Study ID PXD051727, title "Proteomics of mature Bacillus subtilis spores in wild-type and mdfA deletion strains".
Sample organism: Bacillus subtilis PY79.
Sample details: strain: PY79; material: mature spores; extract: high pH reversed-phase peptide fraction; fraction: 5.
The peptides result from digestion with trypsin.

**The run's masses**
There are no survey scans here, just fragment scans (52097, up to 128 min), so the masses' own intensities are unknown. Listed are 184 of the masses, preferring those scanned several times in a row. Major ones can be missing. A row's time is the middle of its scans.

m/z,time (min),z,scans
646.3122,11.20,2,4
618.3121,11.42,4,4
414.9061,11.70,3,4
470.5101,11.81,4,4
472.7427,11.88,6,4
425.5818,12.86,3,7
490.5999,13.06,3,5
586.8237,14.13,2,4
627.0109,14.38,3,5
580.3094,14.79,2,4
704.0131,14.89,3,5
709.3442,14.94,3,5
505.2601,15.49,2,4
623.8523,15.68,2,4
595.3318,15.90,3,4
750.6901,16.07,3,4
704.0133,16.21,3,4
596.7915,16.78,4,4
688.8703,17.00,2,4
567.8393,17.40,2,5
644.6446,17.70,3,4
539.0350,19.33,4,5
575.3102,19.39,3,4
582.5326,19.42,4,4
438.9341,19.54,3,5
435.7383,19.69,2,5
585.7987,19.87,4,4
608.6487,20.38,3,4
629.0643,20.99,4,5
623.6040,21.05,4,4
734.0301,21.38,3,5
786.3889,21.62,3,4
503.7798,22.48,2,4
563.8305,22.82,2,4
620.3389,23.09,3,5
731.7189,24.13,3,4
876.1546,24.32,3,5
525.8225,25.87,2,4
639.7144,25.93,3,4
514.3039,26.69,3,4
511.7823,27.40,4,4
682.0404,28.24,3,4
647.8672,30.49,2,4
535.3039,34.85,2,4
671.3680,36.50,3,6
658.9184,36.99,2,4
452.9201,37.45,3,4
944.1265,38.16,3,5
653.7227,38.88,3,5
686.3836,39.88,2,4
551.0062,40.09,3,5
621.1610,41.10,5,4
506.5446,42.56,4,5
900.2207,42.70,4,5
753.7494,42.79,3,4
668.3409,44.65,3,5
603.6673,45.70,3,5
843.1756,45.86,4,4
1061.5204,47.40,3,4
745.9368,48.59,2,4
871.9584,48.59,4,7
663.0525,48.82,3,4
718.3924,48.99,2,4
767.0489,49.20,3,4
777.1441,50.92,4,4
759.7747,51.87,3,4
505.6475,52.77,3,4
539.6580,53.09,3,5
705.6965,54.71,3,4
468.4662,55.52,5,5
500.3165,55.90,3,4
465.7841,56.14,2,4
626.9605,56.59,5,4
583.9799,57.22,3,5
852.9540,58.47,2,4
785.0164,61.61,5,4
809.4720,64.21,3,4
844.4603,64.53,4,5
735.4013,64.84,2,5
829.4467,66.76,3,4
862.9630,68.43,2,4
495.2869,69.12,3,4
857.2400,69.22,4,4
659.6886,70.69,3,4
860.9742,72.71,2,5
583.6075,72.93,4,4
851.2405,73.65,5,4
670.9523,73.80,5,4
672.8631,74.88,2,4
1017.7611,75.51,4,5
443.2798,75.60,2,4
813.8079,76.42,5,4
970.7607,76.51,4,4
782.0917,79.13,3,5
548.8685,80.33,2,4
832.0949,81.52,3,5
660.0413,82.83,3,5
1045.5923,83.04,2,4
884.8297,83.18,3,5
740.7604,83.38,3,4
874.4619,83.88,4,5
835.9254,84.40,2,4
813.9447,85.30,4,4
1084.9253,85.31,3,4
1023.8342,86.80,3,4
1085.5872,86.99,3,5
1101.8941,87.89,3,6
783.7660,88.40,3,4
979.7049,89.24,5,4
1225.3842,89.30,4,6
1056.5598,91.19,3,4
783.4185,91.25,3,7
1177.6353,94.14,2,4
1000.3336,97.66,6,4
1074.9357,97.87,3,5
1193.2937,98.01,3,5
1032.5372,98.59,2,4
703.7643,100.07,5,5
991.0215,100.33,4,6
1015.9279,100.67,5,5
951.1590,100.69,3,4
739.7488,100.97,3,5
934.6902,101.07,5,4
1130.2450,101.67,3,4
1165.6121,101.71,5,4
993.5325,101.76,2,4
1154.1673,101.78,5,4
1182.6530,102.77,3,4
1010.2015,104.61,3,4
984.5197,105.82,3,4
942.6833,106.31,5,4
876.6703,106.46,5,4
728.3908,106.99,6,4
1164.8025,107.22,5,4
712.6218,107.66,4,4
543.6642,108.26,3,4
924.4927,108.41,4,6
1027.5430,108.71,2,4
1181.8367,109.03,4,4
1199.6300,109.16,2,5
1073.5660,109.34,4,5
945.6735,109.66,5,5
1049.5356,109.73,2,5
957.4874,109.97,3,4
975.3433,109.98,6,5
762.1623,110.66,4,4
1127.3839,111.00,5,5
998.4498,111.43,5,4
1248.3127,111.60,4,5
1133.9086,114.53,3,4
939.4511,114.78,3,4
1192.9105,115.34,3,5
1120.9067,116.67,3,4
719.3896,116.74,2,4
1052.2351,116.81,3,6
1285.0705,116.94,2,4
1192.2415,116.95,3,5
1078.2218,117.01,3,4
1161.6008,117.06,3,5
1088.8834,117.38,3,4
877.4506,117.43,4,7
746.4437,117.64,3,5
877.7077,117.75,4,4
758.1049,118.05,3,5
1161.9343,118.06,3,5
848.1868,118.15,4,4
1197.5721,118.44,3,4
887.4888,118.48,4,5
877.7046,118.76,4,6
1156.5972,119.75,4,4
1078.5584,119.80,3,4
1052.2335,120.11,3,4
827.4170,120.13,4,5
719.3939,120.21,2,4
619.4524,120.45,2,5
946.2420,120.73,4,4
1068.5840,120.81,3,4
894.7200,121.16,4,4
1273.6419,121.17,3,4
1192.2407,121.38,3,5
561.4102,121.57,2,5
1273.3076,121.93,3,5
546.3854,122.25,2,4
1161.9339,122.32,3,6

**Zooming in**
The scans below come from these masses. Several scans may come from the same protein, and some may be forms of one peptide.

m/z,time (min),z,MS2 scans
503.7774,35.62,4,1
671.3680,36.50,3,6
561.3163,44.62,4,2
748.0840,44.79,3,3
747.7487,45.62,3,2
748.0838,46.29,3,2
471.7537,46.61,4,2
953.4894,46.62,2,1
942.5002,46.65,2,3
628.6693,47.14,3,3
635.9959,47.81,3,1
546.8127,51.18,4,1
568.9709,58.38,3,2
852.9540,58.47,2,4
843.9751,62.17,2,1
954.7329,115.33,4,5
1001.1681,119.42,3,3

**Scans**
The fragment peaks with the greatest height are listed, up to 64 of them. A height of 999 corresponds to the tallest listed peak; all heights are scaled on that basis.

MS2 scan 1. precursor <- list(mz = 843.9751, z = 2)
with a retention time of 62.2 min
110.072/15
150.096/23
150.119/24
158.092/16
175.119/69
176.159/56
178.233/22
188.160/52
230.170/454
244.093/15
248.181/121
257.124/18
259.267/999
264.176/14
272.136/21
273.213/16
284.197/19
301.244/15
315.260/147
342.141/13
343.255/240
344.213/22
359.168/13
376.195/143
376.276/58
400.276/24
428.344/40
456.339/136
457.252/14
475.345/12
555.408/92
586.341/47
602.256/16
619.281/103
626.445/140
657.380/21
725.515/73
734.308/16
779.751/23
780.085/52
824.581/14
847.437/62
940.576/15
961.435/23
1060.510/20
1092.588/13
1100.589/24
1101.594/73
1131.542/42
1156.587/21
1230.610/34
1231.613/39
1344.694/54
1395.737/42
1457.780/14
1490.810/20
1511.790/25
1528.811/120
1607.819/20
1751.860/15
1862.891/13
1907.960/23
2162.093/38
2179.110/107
Match: (tmt)-LIVAVVQDQDSNR as its M+1 isotope 99%
From: Cyclic di-AMP receptor A (darA, P37538)
Explained peaks: 175.119: y1 +R, 376.195: y3 +SN, 619.281: y5 +QD, 734.308: y6 +D, 961.435: y8 +VQ, 1060.510: y9 +V, 1131.542: y10 +A, 1230.610: y11 +V, 343.255: b1 +(tmt)-L, 456.339: b2 +I, 555.408: b3 +V, 626.445: b4 +A, 725.515: b5 +V, 824.581: b6 +V, 158.092: y1-NH3, 272.136: y2-NH3, 359.168: y3-NH3, 602.256: y5-NH3, 315.260: a1, 428.344: a2, 284.197: IVA internal, 230.170: intact tag, 1231.613: y11 M+1

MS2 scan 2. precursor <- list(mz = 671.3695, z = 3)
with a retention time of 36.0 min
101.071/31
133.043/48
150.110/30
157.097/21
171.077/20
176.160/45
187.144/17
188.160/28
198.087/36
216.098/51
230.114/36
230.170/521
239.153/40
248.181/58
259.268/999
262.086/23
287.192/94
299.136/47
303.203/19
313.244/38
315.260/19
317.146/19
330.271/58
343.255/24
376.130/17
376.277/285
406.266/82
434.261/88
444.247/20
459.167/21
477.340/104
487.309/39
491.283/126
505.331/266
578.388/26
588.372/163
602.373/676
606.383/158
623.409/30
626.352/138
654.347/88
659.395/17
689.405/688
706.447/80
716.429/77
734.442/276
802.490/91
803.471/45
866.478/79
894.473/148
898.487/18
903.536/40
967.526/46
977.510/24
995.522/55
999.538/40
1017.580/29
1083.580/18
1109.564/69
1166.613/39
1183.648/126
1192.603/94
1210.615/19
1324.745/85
Match: K(tmt)FTQC(cam)TNTISPEK(tmt) 99%
From: Spore coat protein E (cotE, P14016)
Explained peaks: 376.277: y1 +K(tmt), 602.373: y3 +PE, 689.405: y4 +S, 802.490: y5 +I, 903.536: y6 +T, 1017.580: y7 +N, 505.331: b2 +K(tmt)F, 606.383: b3 +T, 734.442: b4 +Q, 894.473: b5 +C(cam), 995.522: b6 +T, 1109.564: b7 +N, 1210.615: b8 +T, 487.309: y2-H2O, 588.372: b3-H2O, 716.429: b4-H2O, 977.510: b6-H2O, 1192.603: b8-H2O, 330.271: a1, 477.340: a2, 578.388: a3, 706.447: a4, 866.478: a5, 967.526: a6, 198.087: TN-H2O internal, 216.098: TN internal, 230.114: TQ internal, 262.086: C(cam)T internal, 299.136: TNT-H2O internal, 317.146: TNT internal, 376.130: C(cam)TN internal, 101.071: imm Q, 133.043: imm C(cam), 230.170: intact tag

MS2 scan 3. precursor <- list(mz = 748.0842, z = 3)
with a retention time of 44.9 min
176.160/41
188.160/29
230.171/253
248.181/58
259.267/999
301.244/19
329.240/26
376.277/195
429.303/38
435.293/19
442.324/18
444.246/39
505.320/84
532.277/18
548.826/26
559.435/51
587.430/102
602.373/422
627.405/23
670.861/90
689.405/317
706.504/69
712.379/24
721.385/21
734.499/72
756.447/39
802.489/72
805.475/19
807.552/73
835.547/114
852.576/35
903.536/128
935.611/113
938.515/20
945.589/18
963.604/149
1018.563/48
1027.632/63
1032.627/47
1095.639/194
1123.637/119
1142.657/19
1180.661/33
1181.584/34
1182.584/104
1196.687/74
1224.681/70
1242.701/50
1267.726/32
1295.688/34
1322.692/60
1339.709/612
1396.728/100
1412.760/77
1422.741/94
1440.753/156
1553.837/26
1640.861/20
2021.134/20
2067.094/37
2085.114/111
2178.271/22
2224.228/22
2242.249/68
Compared with scan 2, the neutral mass is about 230.14 Da heavier. Shared peaks include that scan's y1, y3, y4, y5 and y6. Shifted by that mass: that scan's b7 to 1339.709, b8 to 1440.753.
Match: (tmt)-K(tmt)FTQC(cam)TN(deam)TISPEK(tmt) 99%
From: Spore coat protein E (cotE, P14016)
Explained peaks: 376.277: y1 +K(tmt), 505.320: y2 +E, 602.373: y3 +P, 689.405: y4 +S, 802.489: y5 +I, 903.536: y6 +T, 1018.563: y7 +N(deam), 587.430: b1 +(tmt)-K(tmt), 734.499: b2 +F, 835.547: b3 +T, 963.604: b4 +Q, 1123.637: b5 +C(cam), 1224.681: b6 +T, 1339.709: b7 +N(deam), 1440.753: b8 +T, 1553.837: b9 +I, 1640.861: b10 +S, 945.589: b4-H2O, 1322.692: b7-NH3, 1422.741: b8-H2O, 559.435: a1, 706.504: a2, 807.552: a3, 935.611: a4, 1095.639: a5, 1196.687: a6, 1412.760: a8, 2242.249: p, 230.171: intact tag

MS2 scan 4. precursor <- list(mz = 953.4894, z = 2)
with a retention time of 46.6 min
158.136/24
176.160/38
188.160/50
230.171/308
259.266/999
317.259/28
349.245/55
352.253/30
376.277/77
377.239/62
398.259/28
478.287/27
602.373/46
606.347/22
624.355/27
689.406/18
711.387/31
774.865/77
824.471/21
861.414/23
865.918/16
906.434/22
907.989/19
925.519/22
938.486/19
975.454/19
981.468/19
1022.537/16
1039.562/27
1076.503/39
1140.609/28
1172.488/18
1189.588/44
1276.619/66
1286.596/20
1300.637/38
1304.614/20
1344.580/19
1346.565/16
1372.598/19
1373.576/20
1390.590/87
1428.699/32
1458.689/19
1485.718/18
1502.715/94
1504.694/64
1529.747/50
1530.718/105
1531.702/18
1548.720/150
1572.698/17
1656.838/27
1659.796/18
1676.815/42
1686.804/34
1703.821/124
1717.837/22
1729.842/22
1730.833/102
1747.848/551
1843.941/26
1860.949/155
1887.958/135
Match: (tmt)-FTQC(cam)TNTISPEK(tmt) plus a sodium ion in place of a proton (+21.982 Da), site not determined 40%
From: Spore coat protein E (cotE, P14016), if the peptide is right
Explained peaks: 376.277: y1 +K(tmt), 624.355: y3 +PE(na), 711.387: y4 +S, 824.471: y5 +I, 925.519: y6 +T, 1039.562: y7 +N, 1140.609: y8 +T, 1300.637: y9 +C(cam), 1428.699: y10 +Q, 1529.747: y11 +T, 377.239: b1 +(tmt)-F, 478.287: b2 +T, 606.347: b3 +Q, 981.468: b6 +C(cam)TN, 1530.718: b11, 1022.537: y7-NH3, 349.245: a1, 1502.715: a11, 230.171: intact tag

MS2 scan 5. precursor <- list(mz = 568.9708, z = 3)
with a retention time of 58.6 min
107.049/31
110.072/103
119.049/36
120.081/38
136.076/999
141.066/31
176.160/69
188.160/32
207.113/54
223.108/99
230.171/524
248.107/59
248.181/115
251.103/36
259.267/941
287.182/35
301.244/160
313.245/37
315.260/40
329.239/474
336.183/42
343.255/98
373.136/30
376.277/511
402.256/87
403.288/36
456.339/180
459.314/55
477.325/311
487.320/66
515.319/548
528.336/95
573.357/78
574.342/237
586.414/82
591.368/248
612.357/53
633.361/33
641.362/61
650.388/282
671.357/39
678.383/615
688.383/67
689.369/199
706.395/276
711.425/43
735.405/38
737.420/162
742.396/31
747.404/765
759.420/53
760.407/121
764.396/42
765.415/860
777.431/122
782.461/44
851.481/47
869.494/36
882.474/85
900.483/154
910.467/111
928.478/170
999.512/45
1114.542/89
Match: (tmt)-VWYSYADNTK(tmt) 99%
From: Spore coat protein E (cotE, P14016)
Explained peaks: 376.277: y1 +K(tmt), 477.325: y2 +T, 591.368: y3 +N, 706.395: y4 +D, 777.431: y5 +A, 329.239: b1 +(tmt)-V, 515.319: b2 +W, 678.383: b3 +Y, 765.415: b4 +S, 928.478: b5 +Y, 999.512: b6 +A, 1114.542: b7 +D, 459.314: y2-H2O, 573.357: y3-H2O, 574.342: y3-NH3, 287.182: y3-H2O 2+, 688.383: y4-H2O, 689.369: y4-NH3, 759.420: y5-H2O, 760.407: y5-NH3, 747.404: b4-H2O, 910.467: b5-H2O, 301.244: a1, 487.320: a2, 650.388: a3, 737.420: a4, 900.483: a5, 223.108: YS-CO internal, 251.103: YS internal, 136.076: imm Y, 230.171: intact tag

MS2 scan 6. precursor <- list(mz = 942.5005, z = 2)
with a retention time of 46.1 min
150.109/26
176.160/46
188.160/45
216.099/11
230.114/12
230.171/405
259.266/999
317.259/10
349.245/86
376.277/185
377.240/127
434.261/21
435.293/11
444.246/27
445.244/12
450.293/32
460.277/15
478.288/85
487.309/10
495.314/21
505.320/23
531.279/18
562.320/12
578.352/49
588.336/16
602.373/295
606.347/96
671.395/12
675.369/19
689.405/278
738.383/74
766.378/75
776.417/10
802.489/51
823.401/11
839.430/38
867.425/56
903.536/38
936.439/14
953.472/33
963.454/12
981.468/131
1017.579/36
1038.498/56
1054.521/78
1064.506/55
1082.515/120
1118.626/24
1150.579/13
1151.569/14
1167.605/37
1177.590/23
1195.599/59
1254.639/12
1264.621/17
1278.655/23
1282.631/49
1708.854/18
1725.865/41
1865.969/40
Compared with scan 2, the neutral mass is about 128.10 Da lighter. Recurring here: scan 2's y1, y3, y4, y5, y6 and y7. Moved by the same mass: scan 2's b2 to 377.240 (b1 here), b3 to 478.288 (b2 here), b4 to 606.347 (b3 here), b5 to 766.378 (b4 here), b6 to 867.425 (b5 here).
Match: (tmt)-FTQC(cam)TNTISPEK(tmt) 99%
From: Spore coat protein E (cotE, P14016)
Explained peaks: 376.277: y1 +K(tmt), 505.320: y2 +E, 602.373: y3 +P, 689.405: y4 +S, 802.489: y5 +I, 903.536: y6 +T, 1017.579: y7 +N, 1118.626: y8 +T, 1278.655: y9 +C(cam), 377.240: b1 +(tmt)-F, 478.288: b2 +T, 606.347: b3 +Q, 766.378: b4 +C(cam), 867.425: b5 +T, 981.468: b6 +N, 1082.515: b7 +T, 1195.599: b8 +I, 1282.631: b9 +S, 487.309: y2-H2O, 671.395: y4-H2O, 460.277: b2-H2O, 588.336: b3-H2O, 963.454: b6-H2O, 1064.506: b7-H2O, 1177.590: b8-H2O, 1264.621: b9-H2O, 349.245: a1, 450.293: a2, 578.352: a3, 738.383: a4, 839.430: a5, 953.472: a6, 1054.521: a7, 1167.605: a8, 1254.639: a9, 216.099: TN internal, 230.114: TQ internal, 230.171: intact tag

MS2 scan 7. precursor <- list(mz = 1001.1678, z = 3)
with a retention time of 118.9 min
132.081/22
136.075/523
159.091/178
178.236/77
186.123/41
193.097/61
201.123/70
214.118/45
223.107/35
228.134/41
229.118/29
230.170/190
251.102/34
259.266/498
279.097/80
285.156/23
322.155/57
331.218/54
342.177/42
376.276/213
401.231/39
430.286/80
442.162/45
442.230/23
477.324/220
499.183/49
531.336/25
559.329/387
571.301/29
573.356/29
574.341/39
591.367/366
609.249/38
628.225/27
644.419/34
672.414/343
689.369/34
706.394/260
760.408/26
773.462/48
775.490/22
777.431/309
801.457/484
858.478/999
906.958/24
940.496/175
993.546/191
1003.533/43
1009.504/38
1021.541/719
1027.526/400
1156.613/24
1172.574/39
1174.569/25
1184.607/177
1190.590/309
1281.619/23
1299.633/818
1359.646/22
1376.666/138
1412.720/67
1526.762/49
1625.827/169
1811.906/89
Compared with scan 5, the neutral mass is about 1296.59 Da heavier. Recurring here: that scan's y1, y2, y3, y4 and y5. Moved by the same mass: that scan's b1 to 1625.827 (b12 here), b2 to 1811.906 (b13 here).
Match: (tmt)-TVEIEGYYDINVWYSYADNTK(tmt) 99%
From: Spore coat protein E (cotE, P14016)
Explained peaks: 376.276: y1 +K(tmt), 477.324: y2 +T, 591.367: y3 +N, 706.394: y4 +D, 777.431: y5 +A, 940.496: y6 +Y, 1027.526: y7 +S, 1190.590: y8 +Y, 1376.666: y9 +W, 331.218: b1 +(tmt)-T, 430.286: b2 +V, 559.329: b3 +E, 672.414: b4 +I, 801.457: b5 +E, 858.478: b6 +G, 1021.541: b7 +Y, 1184.607: b8 +Y, 1299.633: b9 +D, 1412.720: b10 +I, 1526.762: b11 +N, 1625.827: b12 +V, 1811.906: b13 +W, 573.356: y3-H2O, 574.341: y3-NH3, 689.369: y4-NH3, 760.408: y5-NH3, 1172.574: y8-H2O, 1359.646: y9-NH3, 1003.533: b7-H2O, 1281.619: b9-H2O, 531.336: a3, 644.419: a4, 773.462: a5, 993.546: a7, 1156.613: a8, 186.123: NV-CO internal, 201.123: VE-CO internal, 214.118: NV internal, 223.107: YS-CO internal, 228.134: IN internal, 229.118: VE internal, 251.102: YS internal, 279.097: YD internal, 442.162: YYD internal, 442.230: DINV internal, 499.183: GYYD internal, 136.075: imm Y, 159.091: imm W, 230.170: intact tag

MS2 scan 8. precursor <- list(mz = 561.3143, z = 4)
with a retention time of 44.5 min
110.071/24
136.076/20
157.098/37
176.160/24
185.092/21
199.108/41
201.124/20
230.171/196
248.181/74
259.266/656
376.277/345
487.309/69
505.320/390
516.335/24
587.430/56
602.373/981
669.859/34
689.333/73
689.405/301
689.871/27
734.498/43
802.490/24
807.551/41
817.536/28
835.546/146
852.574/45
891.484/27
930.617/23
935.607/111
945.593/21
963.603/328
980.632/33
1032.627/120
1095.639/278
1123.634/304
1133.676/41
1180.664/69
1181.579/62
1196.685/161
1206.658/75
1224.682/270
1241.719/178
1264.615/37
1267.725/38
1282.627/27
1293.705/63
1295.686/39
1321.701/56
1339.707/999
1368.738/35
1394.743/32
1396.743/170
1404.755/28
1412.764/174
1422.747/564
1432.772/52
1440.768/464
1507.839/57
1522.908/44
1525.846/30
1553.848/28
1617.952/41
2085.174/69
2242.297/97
Same neutral mass as scan 3, in a different charge state and at about the same time. Shared peaks include scan 3's b7, b8, b9, y1, y2, y3, y4 and y5.
Match: (tmt)-K(tmt)FTQC(cam)TN(deam)TISPEK(tmt) 98%
From: Spore coat protein E (cotE, P14016)
Explained peaks: 376.277: y1 +K(tmt), 505.320: y2 +E, 602.373: y3 +P, 689.405: y4 +S, 802.490: y5 +I, 587.430: b1 +(tmt)-K(tmt), 734.498: b2 +F, 835.546: b3 +T, 963.603: b4 +Q, 1123.634: b5 +C(cam), 1224.682: b6 +T, 1339.707: b7 +N(deam), 1440.768: b8 +T, 1553.848: b9 +I, 487.309: y2-H2O, 817.536: b3-H2O, 945.593: b4-H2O, 1321.701: b7-H2O, 1422.747: b8-H2O, 807.551: a3, 935.607: a4, 1095.639: a5, 1196.685: a6, 1412.764: a8, 1525.846: a9, 157.098: SP-CO internal, 185.092: SP internal, 201.124: IS internal, 230.171: intact tag

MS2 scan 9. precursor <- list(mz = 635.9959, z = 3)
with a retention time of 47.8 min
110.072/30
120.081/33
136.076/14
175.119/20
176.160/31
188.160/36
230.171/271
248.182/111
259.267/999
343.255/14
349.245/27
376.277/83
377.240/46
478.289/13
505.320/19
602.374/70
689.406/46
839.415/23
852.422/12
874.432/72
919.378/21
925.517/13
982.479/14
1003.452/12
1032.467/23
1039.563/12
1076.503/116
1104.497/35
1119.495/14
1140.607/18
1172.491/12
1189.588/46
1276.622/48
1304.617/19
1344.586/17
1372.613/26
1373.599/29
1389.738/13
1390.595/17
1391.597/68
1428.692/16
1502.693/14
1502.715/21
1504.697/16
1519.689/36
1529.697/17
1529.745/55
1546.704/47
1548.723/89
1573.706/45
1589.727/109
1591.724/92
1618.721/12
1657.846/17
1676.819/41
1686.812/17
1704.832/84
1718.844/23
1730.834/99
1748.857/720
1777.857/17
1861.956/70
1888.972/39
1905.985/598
Match: unidentified

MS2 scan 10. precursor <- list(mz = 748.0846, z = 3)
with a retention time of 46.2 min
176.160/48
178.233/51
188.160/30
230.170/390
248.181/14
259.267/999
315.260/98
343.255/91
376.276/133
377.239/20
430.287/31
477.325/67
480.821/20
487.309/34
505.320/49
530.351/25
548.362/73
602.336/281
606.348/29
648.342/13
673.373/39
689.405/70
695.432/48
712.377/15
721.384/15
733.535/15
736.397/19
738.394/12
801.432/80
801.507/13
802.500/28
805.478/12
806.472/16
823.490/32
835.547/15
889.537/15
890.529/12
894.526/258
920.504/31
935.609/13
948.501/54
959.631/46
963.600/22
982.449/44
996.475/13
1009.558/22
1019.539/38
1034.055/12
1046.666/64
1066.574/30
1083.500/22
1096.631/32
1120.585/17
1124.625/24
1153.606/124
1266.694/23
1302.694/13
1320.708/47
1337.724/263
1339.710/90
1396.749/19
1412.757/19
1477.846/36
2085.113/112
The same precursor as scan 3. The peaks in common include that scan's b3, b4, b7, y1, y2 and y4.
Match: (tmt)-K(tmt)FTQC(cam)TN(deam)TISPEK(tmt) 70%; else (tmt)-K(tmt)FTQ(deam)C(cam)TNTISPEK(tmt) 15%
The fragments leave the site open.
From: Spore coat protein E (cotE, P14016)
Explained peaks, assuming the first: 376.276: y1 +K(tmt), 505.320: y2 +E, 689.405: y4 +SP, 835.547: b3 +(tmt)-K(tmt)FT, 963.600: b4 +Q, 1339.710: b7 +C(cam)TN(deam), 487.309: y2-H2O, 712.377: b8-NH3 2+, 935.609: a4, 230.170: intact tag

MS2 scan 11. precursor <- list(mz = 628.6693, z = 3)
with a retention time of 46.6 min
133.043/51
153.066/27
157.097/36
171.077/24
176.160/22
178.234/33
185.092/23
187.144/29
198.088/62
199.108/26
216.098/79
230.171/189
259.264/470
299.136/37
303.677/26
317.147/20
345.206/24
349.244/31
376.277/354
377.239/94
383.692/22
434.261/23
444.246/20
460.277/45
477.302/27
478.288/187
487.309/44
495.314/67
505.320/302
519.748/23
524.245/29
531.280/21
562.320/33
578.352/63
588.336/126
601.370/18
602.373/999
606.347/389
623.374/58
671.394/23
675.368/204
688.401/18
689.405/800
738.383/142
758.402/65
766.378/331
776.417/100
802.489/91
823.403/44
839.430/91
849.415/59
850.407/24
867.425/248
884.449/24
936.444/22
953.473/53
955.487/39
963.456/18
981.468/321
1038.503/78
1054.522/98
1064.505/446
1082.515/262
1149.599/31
The same neutral mass as scan 6, at another charge and at about the same time. The peaks in common include that scan's b5, b6, b7, y1, y2, y3, y4 and y5.
Match: (tmt)-FTQC(cam)TNTISPEK(tmt) 99%
From: Spore coat protein E (cotE, P14016)
Explained peaks: 376.277: y1 +K(tmt), 505.320: y2 +E, 602.373: y3 +P, 689.405: y4 +S, 345.206: y4 2+, 802.489: y5 +I, 377.239: b1 +(tmt)-F, 478.288: b2 +T, 606.347: b3 +Q, 766.378: b4 +C(cam), 867.425: b5 +T, 981.468: b6 +N, 1082.515: b7 +T, 487.309: y2-H2O, 671.394: y4-H2O, 460.277: b2-H2O, 588.336: b3-H2O, 849.415: b5-H2O, 963.456: b6-H2O, 1064.505: b7-H2O, 349.244: a1, 578.352: a3, 738.383: a4, 839.430: a5, 953.473: a6, 1054.522: a7, 157.097: SP-CO internal, 185.092: SP internal, 198.088: TN-H2O internal, 216.098: TN internal, 299.136: TNT-H2O internal, 317.147: TNT internal, 133.043: imm C(cam), 230.171: intact tag

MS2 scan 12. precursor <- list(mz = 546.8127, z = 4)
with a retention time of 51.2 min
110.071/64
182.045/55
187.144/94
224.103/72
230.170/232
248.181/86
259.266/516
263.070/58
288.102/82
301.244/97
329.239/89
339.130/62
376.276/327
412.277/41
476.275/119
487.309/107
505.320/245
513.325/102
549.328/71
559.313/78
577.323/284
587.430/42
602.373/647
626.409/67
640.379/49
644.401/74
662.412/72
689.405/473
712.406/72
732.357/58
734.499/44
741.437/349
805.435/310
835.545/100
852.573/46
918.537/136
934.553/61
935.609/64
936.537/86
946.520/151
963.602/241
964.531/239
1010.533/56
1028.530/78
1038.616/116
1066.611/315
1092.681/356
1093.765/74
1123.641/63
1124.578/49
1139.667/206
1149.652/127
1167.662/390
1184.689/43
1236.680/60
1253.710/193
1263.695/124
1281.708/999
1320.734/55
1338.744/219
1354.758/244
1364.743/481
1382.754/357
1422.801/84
Against scan 2, this peptide measures about 172.14 Da heavier. Shared peaks include scan 2's y1, y3 and y4. Shifted by that mass: that scan's b5 to 1066.611, b6 to 1167.662, b7 to 1281.708, b8 to 1382.754.
Match: (tmt)-K(tmt)FTQCTNTISPEK(tmt) 99%
From: Spore coat protein E (cotE, P14016)
Explained peaks: 376.276: y1 +K(tmt), 505.320: y2 +E, 602.373: y3 +P, 689.405: y4 +S, 587.430: b1 +(tmt)-K(tmt), 734.499: b2 +F, 835.545: b3 +T, 963.602: b4 +Q, 1066.611: b5 +C, 1167.662: b6 +T, 1281.708: b7 +N, 1382.754: b8 +T, 487.309: y2-H2O, 1149.652: b6-H2O, 1263.695: b7-H2O, 1364.743: b8-H2O, 935.609: a4, 1038.616: a5, 1139.667: a6, 1253.710: a7, 1354.758: a8, 230.170: intact tag

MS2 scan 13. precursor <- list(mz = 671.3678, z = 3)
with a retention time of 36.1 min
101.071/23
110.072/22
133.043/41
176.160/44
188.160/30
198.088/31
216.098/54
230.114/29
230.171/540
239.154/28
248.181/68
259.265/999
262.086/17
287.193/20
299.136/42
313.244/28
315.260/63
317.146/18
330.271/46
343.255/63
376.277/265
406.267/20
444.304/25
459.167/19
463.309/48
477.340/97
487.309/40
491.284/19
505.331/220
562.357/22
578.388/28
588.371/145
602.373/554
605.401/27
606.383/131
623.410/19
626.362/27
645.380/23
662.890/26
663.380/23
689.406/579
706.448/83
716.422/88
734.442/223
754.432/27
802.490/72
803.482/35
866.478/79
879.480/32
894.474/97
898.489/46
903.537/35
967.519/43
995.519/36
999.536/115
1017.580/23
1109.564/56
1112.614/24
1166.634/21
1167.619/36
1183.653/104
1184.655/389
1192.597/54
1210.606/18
Same precursor as scan 2 and at about the same time. Shared peaks include scan 2's b7, b8, y1, y3, y4, y5, y6 and y7.
Match: K(tmt)FTQC(cam)TNTISPEK(tmt) 98%
From: Spore coat protein E (cotE, P14016)
Explained peaks: 376.277: y1 +K(tmt), 602.373: y3 +PE, 689.406: y4 +S, 802.490: y5 +I, 903.537: y6 +T, 1017.580: y7 +N, 505.331: b2 +K(tmt)F, 606.383: b3 +T, 734.442: b4 +Q, 894.474: b5 +C(cam), 995.519: b6 +T, 1109.564: b7 +N, 1210.606: b8 +T, 487.309: y2-H2O, 588.371: b3-H2O, 1192.597: b8-H2O, 330.271: a1, 477.340: a2, 578.388: a3, 706.448: a4, 866.478: a5, 198.088: TN-H2O internal, 216.098: TN internal, 230.114: TQ internal, 262.086: C(cam)T internal, 299.136: TNT-H2O internal, 317.146: TNT internal, 101.071: imm Q, 133.043: imm C(cam), 230.171: intact tag

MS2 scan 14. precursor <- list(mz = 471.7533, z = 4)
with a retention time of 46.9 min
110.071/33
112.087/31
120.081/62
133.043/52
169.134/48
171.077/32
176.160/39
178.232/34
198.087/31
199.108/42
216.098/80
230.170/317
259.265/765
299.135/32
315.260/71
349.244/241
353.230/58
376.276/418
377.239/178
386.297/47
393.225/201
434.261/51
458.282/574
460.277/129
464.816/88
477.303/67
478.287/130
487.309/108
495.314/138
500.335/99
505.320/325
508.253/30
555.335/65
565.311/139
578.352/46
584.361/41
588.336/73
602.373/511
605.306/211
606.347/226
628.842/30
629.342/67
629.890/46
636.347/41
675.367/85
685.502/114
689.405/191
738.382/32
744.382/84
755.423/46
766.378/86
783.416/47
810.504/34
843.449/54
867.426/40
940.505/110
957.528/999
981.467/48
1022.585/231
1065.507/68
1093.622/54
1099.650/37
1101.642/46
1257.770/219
Same neutral mass as scan 11, in a different charge state and at about the same time. Recurring here: scan 11's b3, b4, b5, b6, y1, y2, y3 and y4.
Match: (tmt)-FTQC(cam)TNTISPEK(tmt) 99%
From: Spore coat protein E (cotE, P14016)
Explained peaks: 376.276: y1 +K(tmt), 505.320: y2 +E, 602.373: y3 +P, 689.405: y4 +S, 377.239: b1 +(tmt)-F, 478.287: b2 +T, 606.347: b3 +Q, 766.378: b4 +C(cam), 867.426: b5 +T, 981.467: b6 +N, 487.309: y2-H2O, 584.361: y3-H2O, 460.277: b2-H2O, 588.336: b3-H2O, 349.244: a1, 578.352: a3, 738.382: a4, 120.081: imm F, 133.043: imm C(cam), 230.170: intact tag

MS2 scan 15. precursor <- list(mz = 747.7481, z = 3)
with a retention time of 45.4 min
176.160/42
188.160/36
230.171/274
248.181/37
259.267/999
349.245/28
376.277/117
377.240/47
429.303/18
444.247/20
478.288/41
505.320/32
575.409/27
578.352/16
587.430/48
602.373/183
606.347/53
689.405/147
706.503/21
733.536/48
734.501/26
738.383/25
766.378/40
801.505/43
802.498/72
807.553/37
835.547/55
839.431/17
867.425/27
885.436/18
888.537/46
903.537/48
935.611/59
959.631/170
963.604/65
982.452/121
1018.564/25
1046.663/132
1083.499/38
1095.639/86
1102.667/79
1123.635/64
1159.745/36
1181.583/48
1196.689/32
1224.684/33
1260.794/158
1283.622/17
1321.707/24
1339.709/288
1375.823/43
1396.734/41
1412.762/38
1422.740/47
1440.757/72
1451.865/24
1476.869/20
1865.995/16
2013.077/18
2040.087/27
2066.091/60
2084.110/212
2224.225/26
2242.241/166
Relative to scan 12, the neutral mass is about 57.00 Da heavier. Recurring here: that scan's b1, b2, b3, b4, y1, y2, y3 and y4. Shifted by that mass: that scan's b5 to 1123.635, b6 to 1224.684.
Match: (tmt)-K(tmt)FTQC(cam)TNTISPEK(tmt) 90%
From: Spore coat protein E (cotE, P14016)
Explained peaks: 376.277: y1 +K(tmt), 505.320: y2 +E, 602.373: y3 +P, 689.405: y4 +S, 903.537: y6 +TI, 587.430: b1 +(tmt)-K(tmt), 734.501: b2 +F, 835.547: b3 +T, 963.604: b4 +Q, 1123.635: b5 +C(cam), 1224.684: b6 +T, 1865.995: b12, 1321.707: b7-NH3, 1422.740: b8-NH3, 706.503: a2, 807.553: a3, 935.611: a4, 1095.639: a5, 1196.689: a6, 230.171: intact tag

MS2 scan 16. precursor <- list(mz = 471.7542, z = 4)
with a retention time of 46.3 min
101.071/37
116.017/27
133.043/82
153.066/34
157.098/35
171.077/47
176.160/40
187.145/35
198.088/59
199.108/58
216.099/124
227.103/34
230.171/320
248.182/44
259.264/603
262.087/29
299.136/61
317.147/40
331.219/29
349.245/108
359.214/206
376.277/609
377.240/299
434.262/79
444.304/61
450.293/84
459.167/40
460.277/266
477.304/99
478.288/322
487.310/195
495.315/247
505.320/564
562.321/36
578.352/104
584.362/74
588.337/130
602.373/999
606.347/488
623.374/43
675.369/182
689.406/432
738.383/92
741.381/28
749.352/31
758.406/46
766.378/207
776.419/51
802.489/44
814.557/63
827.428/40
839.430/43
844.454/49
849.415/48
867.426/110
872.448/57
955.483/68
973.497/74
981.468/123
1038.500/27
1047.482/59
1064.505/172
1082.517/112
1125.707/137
The same neutral mass as scan 6, at another charge and at about the same time. Recurring here: that scan's b5, b6, b7, y1, y2, y3, y4 and y5.
Match: (tmt)-FTQC(cam)TNTISPEK(tmt) 99%
From: Spore coat protein E (cotE, P14016)
Explained peaks: 376.277: y1 +K(tmt), 505.320: y2 +E, 602.373: y3 +P, 689.406: y4 +S, 802.489: y5 +I, 377.240: b1 +(tmt)-F, 478.288: b2 +T, 606.347: b3 +Q, 766.378: b4 +C(cam), 867.426: b5 +T, 981.468: b6 +N, 1082.517: b7 +T, 487.310: y2-H2O, 584.362: y3-H2O, 460.277: b2-H2O, 588.337: b3-H2O, 749.352: b4-NH3, 849.415: b5-H2O, 1064.505: b7-H2O, 349.245: a1, 450.293: a2, 578.352: a3, 738.383: a4, 839.430: a5, 198.088: TN-H2O internal, 199.108: PE-CO internal, 216.099: TN internal, 227.103: PE internal, 262.087: C(cam)T internal, 299.136: TNT-H2O internal, 317.147: TNT internal, 101.071: imm Q, 133.043: imm C(cam), 230.171: intact tag

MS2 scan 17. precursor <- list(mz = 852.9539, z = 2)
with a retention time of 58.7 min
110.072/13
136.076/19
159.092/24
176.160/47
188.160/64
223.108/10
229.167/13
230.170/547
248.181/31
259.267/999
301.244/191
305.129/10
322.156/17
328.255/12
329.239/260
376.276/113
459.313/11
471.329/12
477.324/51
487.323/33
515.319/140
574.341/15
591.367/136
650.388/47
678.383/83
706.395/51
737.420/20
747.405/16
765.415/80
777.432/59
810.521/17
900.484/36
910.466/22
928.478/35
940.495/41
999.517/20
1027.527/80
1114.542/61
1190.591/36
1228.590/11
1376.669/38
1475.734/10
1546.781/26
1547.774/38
Same neutral mass as scan 5, in a different charge state and at about the same time. Recurring here: that scan's b5, b6, b7, y1, y2, y3, y4 and y5.
Match: (tmt)-VWYSYADNTK(tmt) 99%
From: Spore coat protein E (cotE, P14016)
Explained peaks: 376.276: y1 +K(tmt), 477.324: y2 +T, 591.367: y3 +N, 706.395: y4 +D, 777.432: y5 +A, 940.495: y6 +Y, 1027.527: y7 +S, 1190.591: y8 +Y, 1376.669: y9 +W, 329.239: b1 +(tmt)-V, 515.319: b2 +W, 678.383: b3 +Y, 765.415: b4 +S, 928.478: b5 +Y, 999.517: b6 +A, 1114.542: b7 +D, 1228.590: b8 +N, 459.313: y2-H2O, 574.341: y3-NH3, 747.405: b4-H2O, 910.466: b5-H2O, 301.244: a1, 487.323: a2, 650.388: a3, 737.420: a4, 900.484: a5, 136.076: imm Y, 159.092: imm W, 230.170: intact tag

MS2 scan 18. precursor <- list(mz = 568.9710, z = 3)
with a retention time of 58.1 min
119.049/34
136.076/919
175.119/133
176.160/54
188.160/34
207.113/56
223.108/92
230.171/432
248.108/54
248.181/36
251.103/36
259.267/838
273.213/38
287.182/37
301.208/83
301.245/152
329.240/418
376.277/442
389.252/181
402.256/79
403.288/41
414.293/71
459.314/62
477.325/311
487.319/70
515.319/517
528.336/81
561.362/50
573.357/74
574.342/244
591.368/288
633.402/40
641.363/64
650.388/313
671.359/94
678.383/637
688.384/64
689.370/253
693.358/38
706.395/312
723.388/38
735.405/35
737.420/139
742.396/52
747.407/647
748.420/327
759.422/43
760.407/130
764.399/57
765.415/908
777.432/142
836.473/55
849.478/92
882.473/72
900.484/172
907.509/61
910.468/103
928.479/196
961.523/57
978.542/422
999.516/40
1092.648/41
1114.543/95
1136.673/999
The same precursor as scan 5. The peaks in common include scan 5's b5, b6, b7, y1, y2, y3, y4 and y5.
Match: (tmt)-VWYSYADNTK(tmt) 99%
From: Spore coat protein E (cotE, P14016)
Explained peaks: 376.277: y1 +K(tmt), 477.325: y2 +T, 591.368: y3 +N, 706.395: y4 +D, 777.432: y5 +A, 329.240: b1 +(tmt)-V, 515.319: b2 +W, 678.383: b3 +Y, 765.415: b4 +S, 928.479: b5 +Y, 999.516: b6 +A, 1114.543: b7 +D, 459.314: y2-H2O, 573.357: y3-H2O, 574.342: y3-NH3, 287.182: y3-H2O 2+, 688.384: y4-H2O, 689.370: y4-NH3, 759.422: y5-H2O, 760.407: y5-NH3, 747.407: b4-H2O, 910.468: b5-H2O, 301.245: a1, 650.388: a3, 737.420: a4, 900.484: a5, 223.108: YS-CO internal, 251.103: YS internal, 136.076: imm Y, 230.171: intact tag

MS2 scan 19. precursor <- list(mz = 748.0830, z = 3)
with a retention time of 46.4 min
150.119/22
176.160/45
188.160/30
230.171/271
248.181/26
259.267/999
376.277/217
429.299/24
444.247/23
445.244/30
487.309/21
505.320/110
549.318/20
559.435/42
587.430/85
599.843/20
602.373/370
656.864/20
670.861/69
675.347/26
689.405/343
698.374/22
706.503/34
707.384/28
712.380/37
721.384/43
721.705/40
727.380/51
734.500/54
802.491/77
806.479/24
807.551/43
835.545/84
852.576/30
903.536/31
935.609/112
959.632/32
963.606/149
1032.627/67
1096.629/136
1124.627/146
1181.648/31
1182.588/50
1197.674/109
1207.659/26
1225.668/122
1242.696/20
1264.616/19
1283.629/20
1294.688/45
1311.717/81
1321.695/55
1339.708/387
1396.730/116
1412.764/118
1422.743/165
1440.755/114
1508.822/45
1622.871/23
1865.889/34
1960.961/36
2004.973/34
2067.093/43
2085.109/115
Same neutral mass as scan 8, at another charge, but 2 min later. Shared peaks include scan 8's b4, b7, b8, y1, y2, y3, y4 and y5.
Match: (tmt)-K(tmt)FTQC(cam)TN(deam)TISPEK(tmt) 55%; else (tmt)-K(tmt)FTQ(deam)C(cam)TNTISPEK(tmt) 30%
The fragments leave the site open.
From: Spore coat protein E (cotE, P14016)
Explained peaks, assuming the first: 376.277: y1 +K(tmt), 505.320: y2 +E, 602.373: y3 +P, 689.405: y4 +S, 802.491: y5 +I, 903.536: y6 +T, 587.430: b1 +(tmt)-K(tmt), 734.500: b2 +F, 835.545: b3 +T, 963.606: b4 +Q, 1339.708: b7 +C(cam)TN(deam), 1440.755: b8 +T, 487.309: y2-H2O, 1207.659: b6-NH3, 1321.695: b7-H2O, 1422.743: b8-H2O, 1622.871: b10-H2O, 559.435: a1, 706.503: a2, 807.551: a3, 935.609: a4, 1311.717: a7, 1412.764: a8, 230.171: intact tag

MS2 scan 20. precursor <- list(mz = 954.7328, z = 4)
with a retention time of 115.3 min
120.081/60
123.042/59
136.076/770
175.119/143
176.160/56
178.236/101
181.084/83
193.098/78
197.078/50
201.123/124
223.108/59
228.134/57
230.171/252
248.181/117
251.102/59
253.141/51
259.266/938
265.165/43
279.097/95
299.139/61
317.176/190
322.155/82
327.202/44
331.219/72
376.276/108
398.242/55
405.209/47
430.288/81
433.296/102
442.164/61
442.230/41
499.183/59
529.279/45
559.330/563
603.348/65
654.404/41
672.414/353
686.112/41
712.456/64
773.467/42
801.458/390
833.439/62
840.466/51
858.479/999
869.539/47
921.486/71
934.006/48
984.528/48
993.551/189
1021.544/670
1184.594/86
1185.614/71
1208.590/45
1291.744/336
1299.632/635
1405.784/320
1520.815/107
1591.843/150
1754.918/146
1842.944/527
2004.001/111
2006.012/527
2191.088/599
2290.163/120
Against scan 7, the neutral mass is about 814.42 Da heavier. Recurring here: scan 7's b1, b2, b3, b4, b5, b6, b7 and b9. Moved by the same mass: scan 7's y2 to 1291.744 (y9 here), y3 to 1405.784 (y10 here), y4 to 1520.815 (y11 here), y5 to 1591.843 (y12 here), y6 to 1754.918 (y13 here).
Match: (tmt)-TVEIEGYYDINVWYSYADNTK(tmt)TEVVTER 99%
From: Spore coat protein E (cotE, P14016)
Explained peaks: 175.119: y1 +R, 405.209: y3 +TE, 603.348: y5 +VV, 833.439: y7 +TE, 1291.744: y9 +TK(tmt), 1405.784: y10 +N, 1520.815: y11 +D, 1591.843: y12 +A, 1754.918: y13 +Y, 921.486: y14 2+ +S, 2191.088: y16 +WY, 2290.163: y17 +V, 331.219: b1 +(tmt)-T, 430.288: b2 +V, 559.330: b3 +E, 672.414: b4 +I, 801.458: b5 +E, 858.479: b6 +G, 1021.544: b7 +Y, 1299.632: b9 +YD, 654.404: b4-H2O, 840.466: b6-H2O, 773.467: a5, 993.551: a7, 201.123: VT internal, 223.108: YS-CO internal, 228.134: IN internal, 251.102: YS internal, 279.097: YD internal, 327.202: INV internal, 442.164: YYD internal, 442.230: DINV internal, 499.183: GYYD internal, 136.076: imm Y, 230.171: intact tag

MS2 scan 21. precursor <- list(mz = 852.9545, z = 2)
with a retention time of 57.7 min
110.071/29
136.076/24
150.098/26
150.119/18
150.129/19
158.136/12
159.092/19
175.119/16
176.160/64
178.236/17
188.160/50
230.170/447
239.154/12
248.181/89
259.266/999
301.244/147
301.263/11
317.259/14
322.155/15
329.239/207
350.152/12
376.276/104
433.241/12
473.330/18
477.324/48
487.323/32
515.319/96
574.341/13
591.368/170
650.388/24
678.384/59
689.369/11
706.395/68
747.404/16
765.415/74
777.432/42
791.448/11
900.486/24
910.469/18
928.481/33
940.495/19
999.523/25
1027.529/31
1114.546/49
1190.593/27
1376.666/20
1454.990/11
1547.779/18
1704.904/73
The same precursor as scan 17. Recurring here: that scan's y2, y3, y4, y5, y6, y7, y8 and y9.
Match: (tmt)-VWYSYADNTK(tmt) 99%
From: Spore coat protein E (cotE, P14016)
Explained peaks: 376.276: y1 +K(tmt), 477.324: y2 +T, 591.368: y3 +N, 706.395: y4 +D, 777.432: y5 +A, 940.495: y6 +Y, 1027.529: y7 +S, 1190.593: y8 +Y, 1376.666: y9 +W, 329.239: b1 +(tmt)-V, 515.319: b2 +W, 678.384: b3 +Y, 765.415: b4 +S, 928.481: b5 +Y, 999.523: b6 +A, 1114.546: b7 +D, 574.341: y3-NH3, 689.369: y4-NH3, 747.404: b4-H2O, 910.469: b5-H2O, 301.244: a1, 487.323: a2, 650.388: a3, 900.486: a5, 1704.904: p, 322.155: WY-CO internal, 350.152: WY internal, 136.076: imm Y, 159.092: imm W, 230.170: intact tag

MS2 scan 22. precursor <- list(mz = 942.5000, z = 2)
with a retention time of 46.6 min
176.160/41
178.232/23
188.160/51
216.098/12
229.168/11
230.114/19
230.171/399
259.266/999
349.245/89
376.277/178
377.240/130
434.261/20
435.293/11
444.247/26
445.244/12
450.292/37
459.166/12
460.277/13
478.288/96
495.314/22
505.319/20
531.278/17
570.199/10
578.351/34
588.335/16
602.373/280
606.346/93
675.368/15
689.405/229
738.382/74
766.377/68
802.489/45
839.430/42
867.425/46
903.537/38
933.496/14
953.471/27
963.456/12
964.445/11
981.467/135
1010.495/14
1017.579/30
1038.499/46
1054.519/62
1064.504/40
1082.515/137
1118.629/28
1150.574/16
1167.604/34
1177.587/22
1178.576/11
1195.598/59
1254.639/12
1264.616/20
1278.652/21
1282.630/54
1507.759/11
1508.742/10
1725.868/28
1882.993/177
Same neutral mass as scan 11, at another charge and at about the same time. Recurring here: that scan's b5, b6, b7, y1, y2, y3, y4 and y5.
Match: (tmt)-FTQC(cam)TNTISPEK(tmt) 99%
From: Spore coat protein E (cotE, P14016)
Explained peaks: 376.277: y1 +K(tmt), 505.319: y2 +E, 602.373: y3 +P, 689.405: y4 +S, 802.489: y5 +I, 903.537: y6 +T, 1017.579: y7 +N, 1118.629: y8 +T, 1278.652: y9 +C(cam), 1507.759: y11 +TQ, 377.240: b1 +(tmt)-F, 478.288: b2 +T, 606.346: b3 +Q, 766.377: b4 +C(cam), 867.425: b5 +T, 981.467: b6 +N, 1082.515: b7 +T, 1195.598: b8 +I, 1282.630: b9 +S, 1508.742: b11 +PE, 460.277: b2-H2O, 588.335: b3-H2O, 963.456: b6-H2O, 964.445: b6-NH3, 1064.504: b7-H2O, 1177.587: b8-H2O, 1178.576: b8-NH3, 1264.616: b9-H2O, 349.245: a1, 450.292: a2, 578.351: a3, 738.382: a4, 839.430: a5, 953.471: a6, 1054.519: a7, 1167.604: a8, 1254.639: a9, 933.496: p-H2O 2+, 216.098: TN internal, 230.114: TQ internal, 230.171: intact tag

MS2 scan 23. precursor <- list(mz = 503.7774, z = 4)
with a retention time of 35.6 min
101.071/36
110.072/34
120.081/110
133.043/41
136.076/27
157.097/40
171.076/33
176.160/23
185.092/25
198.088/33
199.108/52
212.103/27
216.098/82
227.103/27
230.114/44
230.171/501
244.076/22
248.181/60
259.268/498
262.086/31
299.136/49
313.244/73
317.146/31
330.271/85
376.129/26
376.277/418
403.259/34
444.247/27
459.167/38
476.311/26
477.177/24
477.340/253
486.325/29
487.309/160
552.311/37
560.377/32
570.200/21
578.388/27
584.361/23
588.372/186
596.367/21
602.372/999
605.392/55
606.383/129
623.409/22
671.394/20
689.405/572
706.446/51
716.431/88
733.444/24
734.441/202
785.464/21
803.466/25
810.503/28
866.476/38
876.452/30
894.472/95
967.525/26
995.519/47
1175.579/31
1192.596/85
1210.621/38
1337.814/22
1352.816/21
Same neutral mass as scan 13, at another charge. Shared peaks include that scan's b3, b4, b5, b6, b8, y1, y3 and y4.
Match: K(tmt)FTQC(cam)TNTISPEK(tmt) 60%; else (tmt)-KFTQC(cam)TNTISPEK(tmt) 35%
The fragments leave the site open.
From: Spore coat protein E (cotE, P14016)
Explained peaks, assuming the first: 376.277: y1 +K(tmt), 602.372: y3 +PE, 689.405: y4 +S, 606.383: b3 +K(tmt)FT, 734.441: b4 +Q, 894.472: b5 +C(cam), 995.519: b6 +T, 1210.621: b8 +NT, 487.309: y2-H2O, 584.361: y3-H2O, 671.394: y4-H2O, 785.464: y5-NH3, 588.372: b3-H2O, 716.431: b4-H2O, 1192.596: b8-H2O, 330.271: a1, 477.340: a2, 578.388: a3, 706.446: a4, 866.476: a5, 967.525: a6, 157.097: SP-CO internal, 185.092: SP internal, 198.088: TN-H2O internal, 199.108: PE-CO internal, 212.103: TQ-H2O internal, 216.098: TN internal, 227.103: PE internal, 230.114: TQ internal, 244.076: C(cam)T-H2O internal, 262.086: C(cam)T internal, 299.136: TNT-H2O internal, 317.146: TNT internal, 376.129: C(cam)TN internal, 477.177: C(cam)TNT internal, 101.071: imm Q, 120.081: imm F, 133.043: imm C(cam), 230.171: intact tag

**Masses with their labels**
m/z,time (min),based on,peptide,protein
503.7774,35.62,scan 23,K(tmt)FTQC(cam)TNTISPEK(tmt) (site uncertain),cotE
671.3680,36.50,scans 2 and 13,K(tmt)FTQC(cam)TNTISPEK(tmt),cotE
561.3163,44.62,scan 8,(tmt)-K(tmt)FTQC(cam)TN(deam)TISPEK(tmt),cotE
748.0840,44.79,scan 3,(tmt)-K(tmt)FTQC(cam)TN(deam)TISPEK(tmt),cotE
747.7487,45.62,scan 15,(tmt)-K(tmt)FTQC(cam)TNTISPEK(tmt),cotE
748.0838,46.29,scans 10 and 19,(tmt)-K(tmt)FTQC(cam)TN(deam)TISPEK(tmt) (site uncertain),cotE
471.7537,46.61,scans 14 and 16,(tmt)-FTQC(cam)TNTISPEK(tmt),cotE
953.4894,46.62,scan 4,(tmt)-FTQC(cam)TNTISPEK(tmt) + a sodium ion in place of a proton (+21.982 Da) (site open) (only a guess),"cotE, if the peptide is right"
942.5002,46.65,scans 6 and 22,(tmt)-FTQC(cam)TNTISPEK(tmt),cotE
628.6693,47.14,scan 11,(tmt)-FTQC(cam)TNTISPEK(tmt),cotE
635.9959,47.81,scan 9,no label,-
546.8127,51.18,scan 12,(tmt)-K(tmt)FTQCTNTISPEK(tmt),cotE
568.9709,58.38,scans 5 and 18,(tmt)-VWYSYADNTK(tmt),cotE
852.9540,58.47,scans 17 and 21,(tmt)-VWYSYADNTK(tmt),cotE
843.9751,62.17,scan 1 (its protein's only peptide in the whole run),(tmt)-LIVAVVQDQDSNR as its M+1 isotope,darA (rests on one peptide)
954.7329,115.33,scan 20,(tmt)-TVEIEGYYDINVWYSYADNTK(tmt)TEVVTER,cotE
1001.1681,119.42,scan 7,(tmt)-TVEIEGYYDINVWYSYADNTK(tmt),cotE

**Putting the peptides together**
- Scans 2, 3, 5, 6, 7, 8, 10, 11, 12, 13, 14, 15, 16, 17, 18, 19, 20, 21, 22 and 23: 5 peptides of Spore coat protein E (cotE, P14016). These scans cover residues 18-30 and 53-80 of its 181 residues. Scan 4 may belong here too.